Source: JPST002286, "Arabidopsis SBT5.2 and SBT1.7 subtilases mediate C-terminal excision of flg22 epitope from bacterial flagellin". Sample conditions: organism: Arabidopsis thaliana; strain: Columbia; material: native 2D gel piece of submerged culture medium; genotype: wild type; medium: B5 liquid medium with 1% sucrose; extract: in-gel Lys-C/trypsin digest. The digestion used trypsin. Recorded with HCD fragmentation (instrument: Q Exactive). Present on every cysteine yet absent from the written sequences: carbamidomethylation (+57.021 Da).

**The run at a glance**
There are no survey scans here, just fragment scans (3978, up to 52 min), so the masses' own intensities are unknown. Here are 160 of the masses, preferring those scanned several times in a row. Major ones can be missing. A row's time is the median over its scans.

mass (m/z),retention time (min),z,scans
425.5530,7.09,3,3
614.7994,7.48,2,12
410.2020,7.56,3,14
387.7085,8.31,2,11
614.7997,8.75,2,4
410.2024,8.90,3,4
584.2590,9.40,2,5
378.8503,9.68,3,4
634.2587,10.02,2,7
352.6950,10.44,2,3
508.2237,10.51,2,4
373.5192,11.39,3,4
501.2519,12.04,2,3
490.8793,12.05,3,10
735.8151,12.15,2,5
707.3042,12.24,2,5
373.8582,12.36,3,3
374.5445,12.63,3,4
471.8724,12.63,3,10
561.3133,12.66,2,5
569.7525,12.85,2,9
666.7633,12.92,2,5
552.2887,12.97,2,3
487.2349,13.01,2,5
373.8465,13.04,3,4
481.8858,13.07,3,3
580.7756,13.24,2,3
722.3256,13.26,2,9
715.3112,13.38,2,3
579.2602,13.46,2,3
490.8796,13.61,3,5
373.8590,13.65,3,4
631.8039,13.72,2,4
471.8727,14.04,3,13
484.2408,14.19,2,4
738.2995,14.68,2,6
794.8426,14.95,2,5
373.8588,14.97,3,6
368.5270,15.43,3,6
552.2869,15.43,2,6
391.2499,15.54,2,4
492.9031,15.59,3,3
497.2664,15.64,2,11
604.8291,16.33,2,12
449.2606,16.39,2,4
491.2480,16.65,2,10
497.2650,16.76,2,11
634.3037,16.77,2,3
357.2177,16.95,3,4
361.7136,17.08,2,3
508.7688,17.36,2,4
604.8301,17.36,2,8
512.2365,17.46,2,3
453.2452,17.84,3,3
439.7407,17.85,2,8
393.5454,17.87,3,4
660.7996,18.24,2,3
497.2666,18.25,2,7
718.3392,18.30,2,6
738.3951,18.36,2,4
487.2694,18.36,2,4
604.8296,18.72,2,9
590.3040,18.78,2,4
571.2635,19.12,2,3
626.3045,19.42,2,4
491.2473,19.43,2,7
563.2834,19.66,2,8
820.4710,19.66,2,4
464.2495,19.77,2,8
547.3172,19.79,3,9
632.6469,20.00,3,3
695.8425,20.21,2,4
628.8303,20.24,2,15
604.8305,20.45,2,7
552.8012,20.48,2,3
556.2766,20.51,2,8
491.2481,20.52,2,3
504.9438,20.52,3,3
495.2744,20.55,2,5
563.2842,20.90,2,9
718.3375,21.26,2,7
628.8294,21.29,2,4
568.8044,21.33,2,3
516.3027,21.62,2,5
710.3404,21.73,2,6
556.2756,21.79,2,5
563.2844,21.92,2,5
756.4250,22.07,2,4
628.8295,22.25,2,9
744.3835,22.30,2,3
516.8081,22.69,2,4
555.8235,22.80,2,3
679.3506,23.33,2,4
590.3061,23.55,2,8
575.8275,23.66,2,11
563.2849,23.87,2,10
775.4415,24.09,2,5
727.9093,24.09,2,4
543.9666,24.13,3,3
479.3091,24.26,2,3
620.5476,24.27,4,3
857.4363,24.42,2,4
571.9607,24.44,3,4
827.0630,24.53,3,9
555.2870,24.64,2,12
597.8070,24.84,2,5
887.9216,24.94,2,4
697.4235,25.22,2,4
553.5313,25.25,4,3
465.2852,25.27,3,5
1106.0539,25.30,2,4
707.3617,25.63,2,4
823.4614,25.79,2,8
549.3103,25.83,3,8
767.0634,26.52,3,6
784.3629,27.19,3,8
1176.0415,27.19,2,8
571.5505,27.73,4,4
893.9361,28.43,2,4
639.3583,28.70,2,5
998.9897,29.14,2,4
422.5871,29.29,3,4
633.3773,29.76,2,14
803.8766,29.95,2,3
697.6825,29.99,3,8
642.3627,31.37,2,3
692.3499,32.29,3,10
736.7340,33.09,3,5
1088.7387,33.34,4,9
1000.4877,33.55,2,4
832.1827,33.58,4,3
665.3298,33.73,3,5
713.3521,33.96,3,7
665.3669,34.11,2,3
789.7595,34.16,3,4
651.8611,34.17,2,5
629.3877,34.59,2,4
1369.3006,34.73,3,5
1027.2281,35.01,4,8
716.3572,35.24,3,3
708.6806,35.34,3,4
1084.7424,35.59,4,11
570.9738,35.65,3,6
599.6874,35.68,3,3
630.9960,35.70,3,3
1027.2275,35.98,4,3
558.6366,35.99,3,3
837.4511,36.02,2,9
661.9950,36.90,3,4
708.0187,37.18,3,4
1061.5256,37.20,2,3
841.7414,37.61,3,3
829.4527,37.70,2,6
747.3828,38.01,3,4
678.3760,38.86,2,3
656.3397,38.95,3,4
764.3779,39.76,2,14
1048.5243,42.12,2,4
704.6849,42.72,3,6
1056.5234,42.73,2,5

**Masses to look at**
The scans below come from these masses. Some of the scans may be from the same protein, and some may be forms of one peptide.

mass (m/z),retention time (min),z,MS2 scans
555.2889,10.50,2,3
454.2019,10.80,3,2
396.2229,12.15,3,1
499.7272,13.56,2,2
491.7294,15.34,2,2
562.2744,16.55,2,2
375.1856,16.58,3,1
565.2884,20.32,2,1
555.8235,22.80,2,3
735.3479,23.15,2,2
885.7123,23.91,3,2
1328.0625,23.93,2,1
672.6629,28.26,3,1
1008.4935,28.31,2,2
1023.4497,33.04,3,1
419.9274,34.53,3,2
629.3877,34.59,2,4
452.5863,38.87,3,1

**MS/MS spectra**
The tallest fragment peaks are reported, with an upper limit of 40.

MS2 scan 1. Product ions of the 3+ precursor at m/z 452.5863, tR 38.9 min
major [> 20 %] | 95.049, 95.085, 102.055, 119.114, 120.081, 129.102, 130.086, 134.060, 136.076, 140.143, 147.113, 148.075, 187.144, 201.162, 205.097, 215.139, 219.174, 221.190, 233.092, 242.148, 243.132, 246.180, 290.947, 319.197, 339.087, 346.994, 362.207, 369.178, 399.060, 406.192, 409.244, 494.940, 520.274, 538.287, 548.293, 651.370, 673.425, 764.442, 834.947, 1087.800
Peak assignments: y1 at 147.11, y2 at 246.18, y3 at 409.24, y4 at 538.29, y5 at 651.37, b2 at 215.14, b3 at 362.21, y1-H2O at 129.10, y1-NH3 at 130.09, y4-H2O at 520.27, a2 at 187.14, imm(E) at 102.06, imm(F) at 120.08, imm(Y) at 136.08
Peptide matches: {"TLFTELLEYVK": "confident, 99%"}
Protein: Probable beta-D-xylosidase 6 (BXL6, Q9LXA8, Arabidopsis thaliana)

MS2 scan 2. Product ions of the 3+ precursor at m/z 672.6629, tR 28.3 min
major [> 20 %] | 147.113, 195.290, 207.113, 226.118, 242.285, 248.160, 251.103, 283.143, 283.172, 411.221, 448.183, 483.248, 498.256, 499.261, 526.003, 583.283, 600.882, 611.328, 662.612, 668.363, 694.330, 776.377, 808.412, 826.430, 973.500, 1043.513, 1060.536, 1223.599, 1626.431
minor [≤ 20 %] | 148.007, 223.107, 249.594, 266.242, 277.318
Peak assignments: y1 at 147.11, y2 at 248.16, y3 at 411.22, y4 at 498.26, y6 at 668.36, y8 at 826.43, y9 at 973.50, y10 at 1060.54, y11 at 1223.60, b6 at 694.33, y8-H2O at 808.41, y10-NH3 at 1043.51, a2 at 283.14, YS-CO internal at 223.11, PQ internal at 226.12, YS internal at 251.10
Peptide matches: {"FYTGPQVYSFGTGLSYTK": "confident, 99%"}
Protein: Probable beta-D-xylosidase 6 (BXL6, Q9LXA8, Arabidopsis thaliana)

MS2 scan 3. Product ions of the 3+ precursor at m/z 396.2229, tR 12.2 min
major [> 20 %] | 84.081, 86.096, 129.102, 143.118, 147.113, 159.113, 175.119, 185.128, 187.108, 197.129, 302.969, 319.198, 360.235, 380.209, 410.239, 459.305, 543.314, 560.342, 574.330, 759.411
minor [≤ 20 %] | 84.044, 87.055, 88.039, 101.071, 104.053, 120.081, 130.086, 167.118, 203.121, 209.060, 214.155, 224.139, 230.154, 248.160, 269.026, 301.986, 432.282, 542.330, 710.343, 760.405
Peak assignments: y1 at 175.12, y3 at 360.24, y4 at 459.31, y4++ at 230.15, y5 at 574.33, y7 at 759.41, y7++ at 380.21, b2-H2O at 224.14, b4-H2O at 410.24, b7-H2O at 710.34, a1 at 101.07, a2 at 214.16, imm(Q-NH3) at 84.04, imm(K-NH3) at 84.08, imm(L/I) at 86.10, imm(N) at 87.06, imm(D) at 88.04
Peptide matches: {"QLSVANDVGKR": "confident, 99%"}
Protein: Probable beta-D-xylosidase 6 (BXL6, Q9LXA8, Arabidopsis thaliana)

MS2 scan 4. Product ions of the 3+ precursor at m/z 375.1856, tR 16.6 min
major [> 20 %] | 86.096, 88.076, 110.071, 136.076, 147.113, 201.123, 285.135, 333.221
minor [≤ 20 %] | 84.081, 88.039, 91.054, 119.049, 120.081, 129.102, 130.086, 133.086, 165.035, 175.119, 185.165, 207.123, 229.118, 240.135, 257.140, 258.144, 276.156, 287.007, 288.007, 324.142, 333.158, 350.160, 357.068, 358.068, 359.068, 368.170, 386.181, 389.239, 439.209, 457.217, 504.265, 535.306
Peak assignments: y1 at 147.11, y2 at 276.16, y3 at 389.24, y4 at 504.27, b2 at 285.14, b3 at 386.18, b4 at 457.22, y1-H2O at 129.10, y1-NH3 at 130.09, y2-H2O at 258.14, b3-H2O at 368.17, b4-H2O at 439.21, a2 at 257.14, DL-CO internal at 201.12, DL internal at 229.12, imm(K-NH3) at 84.08, imm(L/I) at 86.10, imm(D) at 88.04, imm(H) at 110.07, imm(F) at 120.08, imm(Y) at 136.08
Peptide matches: {"HFTAYDLEK": "confident, 99%"}
Protein: Probable beta-D-xylosidase 6 (BXL6, Q9LXA8, Arabidopsis thaliana)

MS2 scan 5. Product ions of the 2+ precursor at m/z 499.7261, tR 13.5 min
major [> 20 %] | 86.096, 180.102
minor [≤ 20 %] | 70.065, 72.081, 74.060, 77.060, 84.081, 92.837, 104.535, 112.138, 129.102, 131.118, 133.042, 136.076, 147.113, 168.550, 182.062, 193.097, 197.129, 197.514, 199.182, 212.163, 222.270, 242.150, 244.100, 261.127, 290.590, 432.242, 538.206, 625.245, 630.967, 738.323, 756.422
Peak assignments: y1 at 147.11, y4 at 538.21, y5 at 625.25, y6 at 738.32, b2 at 261.13, y1-H2O at 129.10, b2-CH4SO at 197.13, imm(K-NH3) at 84.08, imm(L/I) at 86.10, imm(C(cam)) at 133.04
Peptide matches: {"LM[+15.9949]LSACCK": "confident, 99%"}
Protein: Probable beta-D-xylosidase 6 (BXL6, Q9LXA8, Arabidopsis thaliana)

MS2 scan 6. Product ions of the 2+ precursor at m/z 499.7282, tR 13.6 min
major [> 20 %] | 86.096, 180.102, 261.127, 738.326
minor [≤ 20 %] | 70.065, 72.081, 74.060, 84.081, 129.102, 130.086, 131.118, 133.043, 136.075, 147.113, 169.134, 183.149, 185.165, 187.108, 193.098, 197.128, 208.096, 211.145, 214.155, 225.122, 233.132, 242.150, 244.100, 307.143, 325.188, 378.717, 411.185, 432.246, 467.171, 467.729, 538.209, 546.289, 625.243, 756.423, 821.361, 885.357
The same precursor as scan 5 and at about the same time. Shared peaks include that scan's b2, y1, y4, y5 and y6.
Peak assignments: y1 at 147.11, y2 at 307.14, y3 at 467.17, y4 at 538.21, y5 at 625.24, y6 at 738.33, y7 at 885.36, b2 at 261.13, y1-H2O at 129.10, y1-NH3 at 130.09, y7-CH4SO at 821.36, b2-CH4SO at 197.13, a2 at 233.13, precursor-CH4SO++ at 467.73, imm(K-NH3) at 84.08, imm(L/I) at 86.10, imm(C(cam)) at 133.04
Peptide matches: {"LM[+15.9949]LSACCK": "confident, 99%"}
Protein: Probable beta-D-xylosidase 6 (BXL6, Q9LXA8, Arabidopsis thaliana)

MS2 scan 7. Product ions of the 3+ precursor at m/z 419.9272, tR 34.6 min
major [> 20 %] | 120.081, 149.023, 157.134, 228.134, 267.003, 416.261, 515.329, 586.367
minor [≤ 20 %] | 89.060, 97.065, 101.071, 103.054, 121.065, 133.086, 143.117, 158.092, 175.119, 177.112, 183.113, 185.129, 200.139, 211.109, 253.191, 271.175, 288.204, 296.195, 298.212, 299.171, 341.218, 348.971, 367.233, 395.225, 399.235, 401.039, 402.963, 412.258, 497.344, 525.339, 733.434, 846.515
Peak assignments: y1 at 175.12, y2 at 288.20, y3 at 416.26, y4 at 515.33, y5 at 586.37, y6 at 733.43, y7 at 846.52, b2 at 185.13, b3 at 298.21, b4 at 412.26, b5 at 525.34, y1-NH3 at 158.09, y2-NH3 at 271.18, y3-NH3 at 399.24, b4-NH3 at 395.23, a2 at 157.13, a5 at 497.34, LN-CO internal at 200.14, LN internal at 228.13, AVQ internal at 299.17, LLN internal at 341.22, imm(Q) at 101.07, imm(F) at 120.08
Peptide matches: {"ALLNLFAVQLR": "confident, 99%"}
Protein: Probable beta-D-xylosidase 6 (BXL6, Q9LXA8, Arabidopsis thaliana)

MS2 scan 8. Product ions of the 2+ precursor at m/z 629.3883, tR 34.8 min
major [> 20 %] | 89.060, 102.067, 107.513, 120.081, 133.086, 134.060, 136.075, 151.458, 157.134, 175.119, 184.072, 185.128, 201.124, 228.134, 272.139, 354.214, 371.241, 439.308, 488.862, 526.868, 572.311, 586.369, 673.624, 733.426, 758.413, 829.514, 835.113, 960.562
The same neutral mass as scan 7, at another charge and at about the same time. Shared peaks include that scan's b2, y1 and y5.
Peak assignments: y1 at 175.12, y5 at 586.37, y8 at 960.56, b2 at 185.13, a2 at 157.13, imm(F) at 120.08
Peptide matches: {"ALLNLFAVQLR": "confident, 99%"}
Protein: Probable beta-D-xylosidase 6 (BXL6, Q9LXA8, Arabidopsis thaliana)

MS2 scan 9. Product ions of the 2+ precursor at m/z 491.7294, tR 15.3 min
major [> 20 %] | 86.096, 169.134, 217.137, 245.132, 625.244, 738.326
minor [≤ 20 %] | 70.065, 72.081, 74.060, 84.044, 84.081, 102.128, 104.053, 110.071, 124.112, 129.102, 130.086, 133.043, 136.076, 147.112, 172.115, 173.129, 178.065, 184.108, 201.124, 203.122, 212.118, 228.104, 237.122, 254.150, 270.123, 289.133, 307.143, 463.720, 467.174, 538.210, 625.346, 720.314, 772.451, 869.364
Compared with scan 5, the neutral mass is about 15.99 Da lighter. Recurring here: that scan's y1, y4, y5 and y6. Moved by the same mass: scan 5's b2 to 245.13.
Peak assignments: y1 at 147.11, y2 at 307.14, y3 at 467.17, y4 at 538.21, y5 at 625.24, y6 at 738.33, y7 at 869.36, b2 at 245.13, y1-H2O at 129.10, y1-NH3 at 130.09, y2-H2O at 289.13, y6-H2O at 720.31, a2 at 217.14, LS-CO internal at 173.13, LS internal at 201.12, imm(K-NH3) at 84.08, imm(L/I) at 86.10, imm(M) at 104.05, imm(C(cam)) at 133.04
Peptide matches: {"LMLSACCK": "confident, 99%"}
Protein: Probable beta-D-xylosidase 6 (BXL6, Q9LXA8, Arabidopsis thaliana)

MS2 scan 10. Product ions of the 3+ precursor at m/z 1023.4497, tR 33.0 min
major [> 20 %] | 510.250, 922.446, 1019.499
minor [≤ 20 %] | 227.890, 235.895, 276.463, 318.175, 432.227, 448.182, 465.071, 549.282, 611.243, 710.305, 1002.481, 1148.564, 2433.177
Peak assignments: y4 at 549.28, y7 at 922.45, y8 at 1019.50, y8++ at 510.25, b5 at 611.24, b6 at 710.31, y8-NH3 at 1002.48, DFNA internal at 448.18
Peptide matches: {"YDFNAVVTEQDMEDTYQPPFETCIR": "tentative, 60%"}
Protein: Probable beta-D-xylosidase 6 (BXL6, Q9LXA8, Arabidopsis thaliana), if the peptide is right

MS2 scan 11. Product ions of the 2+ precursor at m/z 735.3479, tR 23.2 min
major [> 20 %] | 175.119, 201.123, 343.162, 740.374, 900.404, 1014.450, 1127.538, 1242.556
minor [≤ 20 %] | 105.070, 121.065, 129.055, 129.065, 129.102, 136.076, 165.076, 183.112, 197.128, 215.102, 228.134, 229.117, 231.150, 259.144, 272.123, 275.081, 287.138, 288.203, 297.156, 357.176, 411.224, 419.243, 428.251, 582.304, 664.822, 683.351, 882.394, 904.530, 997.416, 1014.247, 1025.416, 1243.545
Peak assignments: y1 at 175.12, y2 at 288.20, y3 at 419.24, y4 at 582.30, y5 at 683.35, y6 at 740.37, y7 at 900.40, y8 at 1014.45, y9 at 1127.54, y10 at 1242.56, b2 at 129.07, b3 at 228.13, b4 at 343.16, y7-H2O at 882.39, y8-NH3 at 997.42, DI-CO internal at 201.12, VD internal at 215.10, DI internal at 229.12, GVD internal at 272.12, NC internal at 275.08, imm(Y) at 136.08
Peptide matches: {"AGVDINCGTYMLR": "confident, 99%"}
Protein: Probable beta-D-xylosidase 6 (BXL6, Q9LXA8, Arabidopsis thaliana)

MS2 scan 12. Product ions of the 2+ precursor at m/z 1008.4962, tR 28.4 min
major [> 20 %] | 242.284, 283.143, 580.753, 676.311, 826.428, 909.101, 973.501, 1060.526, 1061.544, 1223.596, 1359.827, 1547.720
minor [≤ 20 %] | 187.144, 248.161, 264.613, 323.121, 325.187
Same neutral mass as scan 2, at another charge and at about the same time. The peaks in common include that scan's y2, y8, y9, y10 and y11.
Peak assignments: y2 at 248.16, y8 at 826.43, y9 at 973.50, y10 at 1060.53, y11 at 1223.60, b6-H2O at 676.31, a2 at 283.14, PQV internal at 325.19
Peptide matches: {"FYTGPQVYSFGTGLSYTK": "fairly confident, 90%"}
Protein: Probable beta-D-xylosidase 6 (BXL6, Q9LXA8, Arabidopsis thaliana)

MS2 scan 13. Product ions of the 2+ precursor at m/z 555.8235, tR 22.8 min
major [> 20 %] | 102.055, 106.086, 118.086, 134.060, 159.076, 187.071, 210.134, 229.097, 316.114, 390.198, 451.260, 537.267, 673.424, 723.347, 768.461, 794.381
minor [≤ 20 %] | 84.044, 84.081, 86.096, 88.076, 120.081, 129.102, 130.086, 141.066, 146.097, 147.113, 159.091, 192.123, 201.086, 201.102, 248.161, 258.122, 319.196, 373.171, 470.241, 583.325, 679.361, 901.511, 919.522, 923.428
Peak assignments: nothing assigned
Peptide matches: no confident match

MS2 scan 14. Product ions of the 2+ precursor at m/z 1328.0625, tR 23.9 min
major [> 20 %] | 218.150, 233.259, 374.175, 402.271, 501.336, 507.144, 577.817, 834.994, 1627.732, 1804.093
Peak assignments: y2 at 218.15, y4 at 402.27, y5 at 501.34, y16 at 1627.73
Peptide matches: {"TSYASGCSDVSCDSDTGFGEAVAIAK": "tentative, 60%"}
Protein: Probable beta-D-xylosidase 6 (BXL6, Q9LXA8, Arabidopsis thaliana), if the peptide is right

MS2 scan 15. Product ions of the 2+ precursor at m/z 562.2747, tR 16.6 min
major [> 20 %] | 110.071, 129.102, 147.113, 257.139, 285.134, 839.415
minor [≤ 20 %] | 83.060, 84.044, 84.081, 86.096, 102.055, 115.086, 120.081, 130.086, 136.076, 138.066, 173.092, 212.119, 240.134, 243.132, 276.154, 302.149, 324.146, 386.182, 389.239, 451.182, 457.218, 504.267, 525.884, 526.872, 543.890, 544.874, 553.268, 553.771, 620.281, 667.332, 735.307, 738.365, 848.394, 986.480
The same neutral mass as scan 4, in a different charge state and at about the same time. Shared peaks include scan 4's b2, b3, b4, y1, y2, y3 and y4.
Peak assignments: y1 at 147.11, y2 at 276.15, y3 at 389.24, y4 at 504.27, y5 at 667.33, y6 at 738.37, y7 at 839.42, y8 at 986.48, b2 at 285.13, b3 at 386.18, b4 at 457.22, b5 at 620.28, b6 at 735.31, b7 at 848.39, y1-H2O at 129.10, y1-NH3 at 130.09, a2 at 257.14, precursor-H2O++ at 553.27, TA internal at 173.09, LE internal at 243.13, TAYD internal at 451.18, imm(E-H2O) at 84.04, imm(K-NH3) at 84.08, imm(L/I) at 86.10, imm(E) at 102.06, imm(H) at 110.07, imm(F) at 120.08, imm(Y) at 136.08, precursor-H2O++ M+1 at 553.77
Peptide matches: {"HFTAYDLEK": "confident, 99%"}
Protein: Probable beta-D-xylosidase 6 (BXL6, Q9LXA8, Arabidopsis thaliana)

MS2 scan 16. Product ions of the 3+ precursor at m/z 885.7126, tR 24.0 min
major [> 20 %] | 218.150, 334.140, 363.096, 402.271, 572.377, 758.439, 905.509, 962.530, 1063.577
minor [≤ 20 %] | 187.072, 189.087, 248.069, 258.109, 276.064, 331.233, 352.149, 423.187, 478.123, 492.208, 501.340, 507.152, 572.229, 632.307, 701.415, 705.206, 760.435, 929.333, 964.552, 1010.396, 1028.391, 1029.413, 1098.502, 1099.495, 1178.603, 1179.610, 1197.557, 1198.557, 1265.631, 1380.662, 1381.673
Peak assignments: y2 at 218.15, y3 at 331.23, y4 at 402.27, y5 at 501.34, y6 at 572.38, y7 at 701.42, y8 at 758.44, y9 at 905.51, y10 at 962.53, y11 at 1063.58, y12 at 1178.60, y13 at 1265.63, y14 at 1380.66, b2 at 189.09, b3 at 352.15, b4 at 423.19, b9 at 929.33, b10 at 1028.39, b3-H2O at 334.14, b5-H2O at 492.21, GE internal at 187.07, CS internal at 248.07, GEA internal at 258.11, CD internal at 276.06, CSD internal at 363.10, CDSD internal at 478.12, y12 M+1 at 1179.61, y14 M+1 at 1381.67
Peptide matches: {"TSYASGCSDVSCDSDTGFGEAVAIAK": "confident, 99%"}
Protein: Probable beta-D-xylosidase 6 (BXL6, Q9LXA8, Arabidopsis thaliana)

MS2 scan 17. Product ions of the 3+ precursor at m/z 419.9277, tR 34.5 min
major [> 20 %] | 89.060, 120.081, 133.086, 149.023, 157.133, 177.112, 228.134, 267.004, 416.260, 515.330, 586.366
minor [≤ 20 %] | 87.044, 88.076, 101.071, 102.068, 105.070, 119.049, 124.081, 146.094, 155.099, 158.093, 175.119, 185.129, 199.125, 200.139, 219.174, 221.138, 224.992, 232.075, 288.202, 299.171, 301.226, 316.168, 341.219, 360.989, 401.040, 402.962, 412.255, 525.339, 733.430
The same neutral mass as scan 8, at another charge and at about the same time. Recurring here: that scan's b2, y1 and y5.
Peak assignments: y1 at 175.12, y2 at 288.20, y3 at 416.26, y4 at 515.33, y5 at 586.37, y6 at 733.43, b2 at 185.13, b4 at 412.26, b5 at 525.34, y1-NH3 at 158.09, a2 at 157.13, AVQ internal at 299.17, LLN internal at 341.22, imm(Q) at 101.07, imm(F) at 120.08
Peptide matches: {"ALLNLFAVQLR": "confident, 99%"}
Protein: Probable beta-D-xylosidase 6 (BXL6, Q9LXA8, Arabidopsis thaliana)

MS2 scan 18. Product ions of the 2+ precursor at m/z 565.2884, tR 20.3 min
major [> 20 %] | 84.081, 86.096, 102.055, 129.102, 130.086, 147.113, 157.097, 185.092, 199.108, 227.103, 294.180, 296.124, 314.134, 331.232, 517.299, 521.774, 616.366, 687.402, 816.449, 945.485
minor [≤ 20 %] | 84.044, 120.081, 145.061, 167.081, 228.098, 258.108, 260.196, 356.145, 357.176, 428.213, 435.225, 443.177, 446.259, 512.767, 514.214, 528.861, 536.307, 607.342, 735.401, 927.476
Peak assignments: y1 at 147.11, y2 at 260.20, y3 at 331.23, y4 at 446.26, y5 at 517.30, y6 at 616.37, y7 at 687.40, y8 at 816.45, y9 at 945.49, y10++ at 521.77, b2 at 185.09, b3 at 314.13, b4 at 443.18, b5 at 514.21, y1-H2O at 129.10, y1-NH3 at 130.09, y9-H2O at 927.48, y10-H2O++ at 512.77, b2-H2O at 167.08, b3-H2O at 296.12, a2 at 157.10, PE-CO internal at 199.11, PE internal at 227.10, ADA internal at 258.11, PEE internal at 356.15, AVAD internal at 357.18, imm(E-H2O) at 84.04, imm(K-NH3) at 84.08, imm(L/I) at 86.10, imm(E) at 102.06
Peptide matches: {"SPEEAVADAIK": "confident, 99%"}
Protein: Probable beta-D-xylosidase 6 (BXL6, Q9LXA8, Arabidopsis thaliana)

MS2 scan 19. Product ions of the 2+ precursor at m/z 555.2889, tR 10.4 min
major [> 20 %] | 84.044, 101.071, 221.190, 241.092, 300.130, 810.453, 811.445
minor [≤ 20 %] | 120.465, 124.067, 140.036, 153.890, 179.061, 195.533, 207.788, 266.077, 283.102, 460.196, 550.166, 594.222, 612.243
Peak assignments: nothing assigned
Peptide matches: no peptide assigned

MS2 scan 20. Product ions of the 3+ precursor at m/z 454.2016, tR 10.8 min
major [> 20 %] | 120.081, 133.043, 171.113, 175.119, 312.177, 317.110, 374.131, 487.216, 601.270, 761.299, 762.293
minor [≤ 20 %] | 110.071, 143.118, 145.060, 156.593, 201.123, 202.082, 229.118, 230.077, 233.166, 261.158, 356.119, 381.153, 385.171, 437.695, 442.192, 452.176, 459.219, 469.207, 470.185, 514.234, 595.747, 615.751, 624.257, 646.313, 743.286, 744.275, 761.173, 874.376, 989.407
Peak assignments: y1 at 175.12, y2 at 312.18, y2++ at 156.59, y4 at 514.23, y5 at 601.27, y6 at 761.30, y6++ at 381.15, y7 at 874.38, y7++ at 437.70, y8 at 989.41, y10++ at 595.75, y11++ at 624.26, b2 at 171.11, b5 at 487.22, y6-H2O at 743.29, y6-NH3 at 744.28, b5-H2O at 469.21, b5-NH3 at 470.19, a2 at 143.12, a5 at 459.22, GS internal at 145.06, DI-CO internal at 201.12, SN internal at 202.08, DI internal at 229.12, ND internal at 230.08, SND internal at 317.11, GSND internal at 374.13, imm(H) at 110.07, imm(C(cam)) at 133.04
Peptide matches: {"LGSNDICSSDHR": "confident, 99%"}
Protein: Probable beta-D-xylosidase 6 (BXL6, Q9LXA8, Arabidopsis thaliana)

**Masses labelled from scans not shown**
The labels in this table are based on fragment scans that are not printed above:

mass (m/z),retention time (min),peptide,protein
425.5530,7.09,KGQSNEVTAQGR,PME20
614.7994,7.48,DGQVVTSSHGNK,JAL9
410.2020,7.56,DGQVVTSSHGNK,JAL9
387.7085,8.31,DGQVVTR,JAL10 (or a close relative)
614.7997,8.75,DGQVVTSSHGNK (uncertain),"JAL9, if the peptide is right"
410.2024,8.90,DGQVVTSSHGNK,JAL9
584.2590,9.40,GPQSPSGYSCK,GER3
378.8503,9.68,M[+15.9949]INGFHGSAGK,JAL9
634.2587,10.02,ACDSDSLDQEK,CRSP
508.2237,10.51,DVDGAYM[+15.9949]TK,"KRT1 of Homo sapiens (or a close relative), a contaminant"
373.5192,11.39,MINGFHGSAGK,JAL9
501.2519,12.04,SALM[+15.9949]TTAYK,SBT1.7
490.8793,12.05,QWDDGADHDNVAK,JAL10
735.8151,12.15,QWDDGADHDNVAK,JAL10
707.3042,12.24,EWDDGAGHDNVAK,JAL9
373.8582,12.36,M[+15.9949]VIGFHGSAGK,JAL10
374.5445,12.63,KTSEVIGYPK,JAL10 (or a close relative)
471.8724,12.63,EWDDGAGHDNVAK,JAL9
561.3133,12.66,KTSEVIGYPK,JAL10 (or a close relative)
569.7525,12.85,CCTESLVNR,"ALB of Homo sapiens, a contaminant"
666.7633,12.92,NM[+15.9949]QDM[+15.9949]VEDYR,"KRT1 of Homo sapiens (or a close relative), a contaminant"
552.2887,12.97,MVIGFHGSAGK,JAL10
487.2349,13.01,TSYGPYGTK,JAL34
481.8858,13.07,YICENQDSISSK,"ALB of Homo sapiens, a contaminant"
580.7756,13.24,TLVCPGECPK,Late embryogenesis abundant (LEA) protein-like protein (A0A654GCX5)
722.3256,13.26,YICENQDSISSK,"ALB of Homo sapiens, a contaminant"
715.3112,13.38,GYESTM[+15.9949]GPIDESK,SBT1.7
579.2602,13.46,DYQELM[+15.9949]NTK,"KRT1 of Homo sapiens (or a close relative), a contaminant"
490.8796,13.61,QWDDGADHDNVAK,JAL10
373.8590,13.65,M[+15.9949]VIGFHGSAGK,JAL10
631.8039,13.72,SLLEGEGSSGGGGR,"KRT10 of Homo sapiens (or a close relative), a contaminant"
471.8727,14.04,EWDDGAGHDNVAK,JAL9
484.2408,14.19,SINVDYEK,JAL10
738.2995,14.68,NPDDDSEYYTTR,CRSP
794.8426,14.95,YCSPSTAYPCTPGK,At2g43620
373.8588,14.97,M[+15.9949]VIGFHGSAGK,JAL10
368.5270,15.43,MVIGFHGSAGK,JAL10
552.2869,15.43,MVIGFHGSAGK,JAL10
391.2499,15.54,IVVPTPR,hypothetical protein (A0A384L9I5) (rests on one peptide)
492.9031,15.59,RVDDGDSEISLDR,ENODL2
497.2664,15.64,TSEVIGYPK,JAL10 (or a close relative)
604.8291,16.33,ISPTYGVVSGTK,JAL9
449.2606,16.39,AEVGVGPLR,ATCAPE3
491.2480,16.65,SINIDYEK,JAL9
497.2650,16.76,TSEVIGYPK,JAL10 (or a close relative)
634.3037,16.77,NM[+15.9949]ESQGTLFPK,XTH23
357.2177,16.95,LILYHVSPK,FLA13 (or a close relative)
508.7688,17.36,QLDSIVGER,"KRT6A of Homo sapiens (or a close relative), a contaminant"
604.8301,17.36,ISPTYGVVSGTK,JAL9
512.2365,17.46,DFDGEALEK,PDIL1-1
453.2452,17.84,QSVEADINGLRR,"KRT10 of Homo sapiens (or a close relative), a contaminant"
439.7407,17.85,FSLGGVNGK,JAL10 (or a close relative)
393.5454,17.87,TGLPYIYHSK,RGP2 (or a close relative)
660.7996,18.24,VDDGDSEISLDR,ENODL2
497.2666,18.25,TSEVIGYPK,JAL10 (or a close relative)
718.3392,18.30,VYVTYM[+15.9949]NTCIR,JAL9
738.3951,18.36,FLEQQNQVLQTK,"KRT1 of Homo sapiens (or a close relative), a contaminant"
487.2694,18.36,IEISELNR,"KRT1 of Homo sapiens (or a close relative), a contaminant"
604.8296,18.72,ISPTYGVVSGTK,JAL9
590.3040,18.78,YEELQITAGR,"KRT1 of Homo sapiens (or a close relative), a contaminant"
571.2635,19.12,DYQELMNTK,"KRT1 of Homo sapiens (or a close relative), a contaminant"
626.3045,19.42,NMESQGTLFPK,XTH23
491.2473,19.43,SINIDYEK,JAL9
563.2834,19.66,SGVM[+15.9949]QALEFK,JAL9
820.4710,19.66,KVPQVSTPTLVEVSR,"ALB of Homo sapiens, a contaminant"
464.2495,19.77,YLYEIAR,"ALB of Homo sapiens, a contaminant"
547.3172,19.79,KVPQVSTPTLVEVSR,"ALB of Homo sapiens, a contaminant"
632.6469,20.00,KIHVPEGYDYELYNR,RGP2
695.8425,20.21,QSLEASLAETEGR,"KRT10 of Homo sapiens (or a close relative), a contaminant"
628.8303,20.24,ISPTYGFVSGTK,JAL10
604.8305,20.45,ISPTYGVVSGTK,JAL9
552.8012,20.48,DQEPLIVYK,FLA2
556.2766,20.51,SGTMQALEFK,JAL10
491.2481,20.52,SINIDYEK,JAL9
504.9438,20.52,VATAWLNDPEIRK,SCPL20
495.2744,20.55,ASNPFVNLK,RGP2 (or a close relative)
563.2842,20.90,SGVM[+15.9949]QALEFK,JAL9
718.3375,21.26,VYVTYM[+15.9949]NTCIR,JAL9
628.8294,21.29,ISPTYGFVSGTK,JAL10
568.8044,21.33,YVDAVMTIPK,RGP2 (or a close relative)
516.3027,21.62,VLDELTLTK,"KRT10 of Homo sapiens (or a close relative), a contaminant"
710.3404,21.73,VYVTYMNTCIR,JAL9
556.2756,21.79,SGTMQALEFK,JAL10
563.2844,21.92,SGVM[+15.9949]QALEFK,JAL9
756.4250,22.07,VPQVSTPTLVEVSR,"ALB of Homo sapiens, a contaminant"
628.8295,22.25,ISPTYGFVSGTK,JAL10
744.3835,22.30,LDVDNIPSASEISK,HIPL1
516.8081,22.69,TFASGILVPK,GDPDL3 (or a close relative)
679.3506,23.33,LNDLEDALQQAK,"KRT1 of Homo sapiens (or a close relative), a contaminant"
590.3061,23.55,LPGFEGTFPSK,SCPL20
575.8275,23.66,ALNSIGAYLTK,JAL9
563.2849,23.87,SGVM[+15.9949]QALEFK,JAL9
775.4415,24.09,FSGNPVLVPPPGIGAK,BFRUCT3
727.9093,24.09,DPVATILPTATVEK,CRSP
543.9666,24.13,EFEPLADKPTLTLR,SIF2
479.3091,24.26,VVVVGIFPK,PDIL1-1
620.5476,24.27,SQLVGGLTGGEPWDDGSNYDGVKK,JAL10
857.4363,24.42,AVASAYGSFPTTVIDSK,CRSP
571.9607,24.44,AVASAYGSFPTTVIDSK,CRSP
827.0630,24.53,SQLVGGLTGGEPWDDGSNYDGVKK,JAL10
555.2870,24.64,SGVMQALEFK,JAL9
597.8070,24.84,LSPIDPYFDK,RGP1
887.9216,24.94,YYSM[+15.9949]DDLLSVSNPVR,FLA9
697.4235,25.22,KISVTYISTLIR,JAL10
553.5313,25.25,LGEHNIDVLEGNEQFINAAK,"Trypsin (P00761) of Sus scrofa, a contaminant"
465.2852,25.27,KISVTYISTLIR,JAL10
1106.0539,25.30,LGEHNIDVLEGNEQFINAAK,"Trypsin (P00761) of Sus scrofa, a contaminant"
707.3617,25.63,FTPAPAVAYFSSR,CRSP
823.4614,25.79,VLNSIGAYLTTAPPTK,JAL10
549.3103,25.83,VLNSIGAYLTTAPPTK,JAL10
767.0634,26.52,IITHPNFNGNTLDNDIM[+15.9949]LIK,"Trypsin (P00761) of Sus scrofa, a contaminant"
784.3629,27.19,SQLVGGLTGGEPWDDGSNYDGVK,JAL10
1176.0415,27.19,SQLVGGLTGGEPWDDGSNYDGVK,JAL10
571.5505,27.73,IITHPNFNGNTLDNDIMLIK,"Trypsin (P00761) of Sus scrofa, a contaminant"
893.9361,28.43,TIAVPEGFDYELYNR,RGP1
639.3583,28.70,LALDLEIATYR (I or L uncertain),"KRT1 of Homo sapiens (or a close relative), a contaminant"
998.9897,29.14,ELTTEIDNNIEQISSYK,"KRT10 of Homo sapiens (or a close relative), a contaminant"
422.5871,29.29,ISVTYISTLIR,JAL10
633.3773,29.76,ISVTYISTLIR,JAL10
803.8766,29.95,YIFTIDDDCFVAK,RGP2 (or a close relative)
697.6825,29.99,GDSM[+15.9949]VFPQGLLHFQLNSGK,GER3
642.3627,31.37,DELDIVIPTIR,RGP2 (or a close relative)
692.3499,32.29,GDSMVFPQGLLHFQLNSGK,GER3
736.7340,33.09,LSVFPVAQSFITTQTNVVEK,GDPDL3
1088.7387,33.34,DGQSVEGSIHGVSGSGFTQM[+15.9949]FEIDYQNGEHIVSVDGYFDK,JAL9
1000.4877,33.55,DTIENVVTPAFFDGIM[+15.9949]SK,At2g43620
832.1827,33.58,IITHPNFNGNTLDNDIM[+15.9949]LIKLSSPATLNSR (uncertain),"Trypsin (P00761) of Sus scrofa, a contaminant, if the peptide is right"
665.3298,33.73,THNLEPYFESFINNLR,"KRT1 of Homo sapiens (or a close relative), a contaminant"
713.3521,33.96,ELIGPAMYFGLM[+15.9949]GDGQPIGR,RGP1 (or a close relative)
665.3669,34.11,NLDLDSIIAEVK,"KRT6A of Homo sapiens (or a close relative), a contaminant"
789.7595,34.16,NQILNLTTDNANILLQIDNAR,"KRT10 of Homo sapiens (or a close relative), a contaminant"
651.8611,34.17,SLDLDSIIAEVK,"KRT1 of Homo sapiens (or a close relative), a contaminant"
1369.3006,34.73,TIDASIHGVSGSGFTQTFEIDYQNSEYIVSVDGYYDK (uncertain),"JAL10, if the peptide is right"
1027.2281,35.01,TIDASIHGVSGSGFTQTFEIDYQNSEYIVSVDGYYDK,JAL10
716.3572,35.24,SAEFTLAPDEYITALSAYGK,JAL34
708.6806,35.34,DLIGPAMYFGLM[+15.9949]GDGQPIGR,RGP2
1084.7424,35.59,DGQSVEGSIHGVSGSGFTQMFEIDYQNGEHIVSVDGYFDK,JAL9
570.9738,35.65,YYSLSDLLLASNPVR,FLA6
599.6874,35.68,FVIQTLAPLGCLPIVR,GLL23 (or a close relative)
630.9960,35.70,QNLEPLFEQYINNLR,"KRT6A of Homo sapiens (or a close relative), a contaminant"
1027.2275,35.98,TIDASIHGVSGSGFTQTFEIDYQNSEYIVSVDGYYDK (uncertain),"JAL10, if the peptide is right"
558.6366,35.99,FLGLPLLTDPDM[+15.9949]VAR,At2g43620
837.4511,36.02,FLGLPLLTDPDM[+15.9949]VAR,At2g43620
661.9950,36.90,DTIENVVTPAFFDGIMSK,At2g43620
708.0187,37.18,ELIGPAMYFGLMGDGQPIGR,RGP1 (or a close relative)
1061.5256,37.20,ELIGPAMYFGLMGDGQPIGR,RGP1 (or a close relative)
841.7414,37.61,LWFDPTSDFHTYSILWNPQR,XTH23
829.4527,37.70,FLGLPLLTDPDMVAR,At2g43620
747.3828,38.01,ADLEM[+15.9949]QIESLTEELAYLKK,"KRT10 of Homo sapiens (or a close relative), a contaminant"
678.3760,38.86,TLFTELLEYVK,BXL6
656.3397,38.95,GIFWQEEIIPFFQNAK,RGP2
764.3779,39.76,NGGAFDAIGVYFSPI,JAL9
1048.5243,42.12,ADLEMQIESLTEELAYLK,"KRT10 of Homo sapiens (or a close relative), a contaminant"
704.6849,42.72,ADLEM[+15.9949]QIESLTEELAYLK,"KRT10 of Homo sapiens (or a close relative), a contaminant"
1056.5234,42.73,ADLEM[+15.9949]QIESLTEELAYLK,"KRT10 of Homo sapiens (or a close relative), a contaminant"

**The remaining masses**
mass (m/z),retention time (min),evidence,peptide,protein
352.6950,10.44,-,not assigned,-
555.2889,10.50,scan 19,not assigned,-
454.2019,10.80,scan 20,LGSNDICSSDHR,BXL6
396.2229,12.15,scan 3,QLSVANDVGKR,BXL6
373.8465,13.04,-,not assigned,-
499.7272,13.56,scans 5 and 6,LM[+15.9949]LSACCK,BXL6
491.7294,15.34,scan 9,LMLSACCK,BXL6
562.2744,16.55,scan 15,HFTAYDLEK,BXL6
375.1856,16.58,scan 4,HFTAYDLEK,BXL6
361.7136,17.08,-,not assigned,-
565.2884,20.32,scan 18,SPEEAVADAIK,BXL6
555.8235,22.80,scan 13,not assigned,-
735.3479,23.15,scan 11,AGVDINCGTYMLR,BXL6
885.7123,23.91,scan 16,TSYASGCSDVSCDSDTGFGEAVAIAK,BXL6
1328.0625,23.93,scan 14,TSYASGCSDVSCDSDTGFGEAVAIAK (uncertain),"BXL6, if the peptide is right"
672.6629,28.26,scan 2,FYTGPQVYSFGTGLSYTK,BXL6
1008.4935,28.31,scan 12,FYTGPQVYSFGTGLSYTK,BXL6
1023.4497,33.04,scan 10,YDFNAVVTEQDMEDTYQPPFETCIR (uncertain),"BXL6, if the peptide is right"
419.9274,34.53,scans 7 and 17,ALLNLFAVQLR,BXL6
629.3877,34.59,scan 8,ALLNLFAVQLR,BXL6
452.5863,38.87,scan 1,TLFTELLEYVK,BXL6

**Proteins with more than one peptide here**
- Scans 1, 2, 3, 4, 5, 6, 7, 8, 9, 11, 12, 15, 16, 17, 18 and 20: 10 peptides of Probable beta-D-xylosidase 6 (BXL6, Q9LXA8, Arabidopsis thaliana). These scans cover residues 220-236, 325-348, 367-377, 393-404, 461-471, 473-498, 630-647 and 760-770 of its 792 residues. Scans 10 and 14 may belong here too.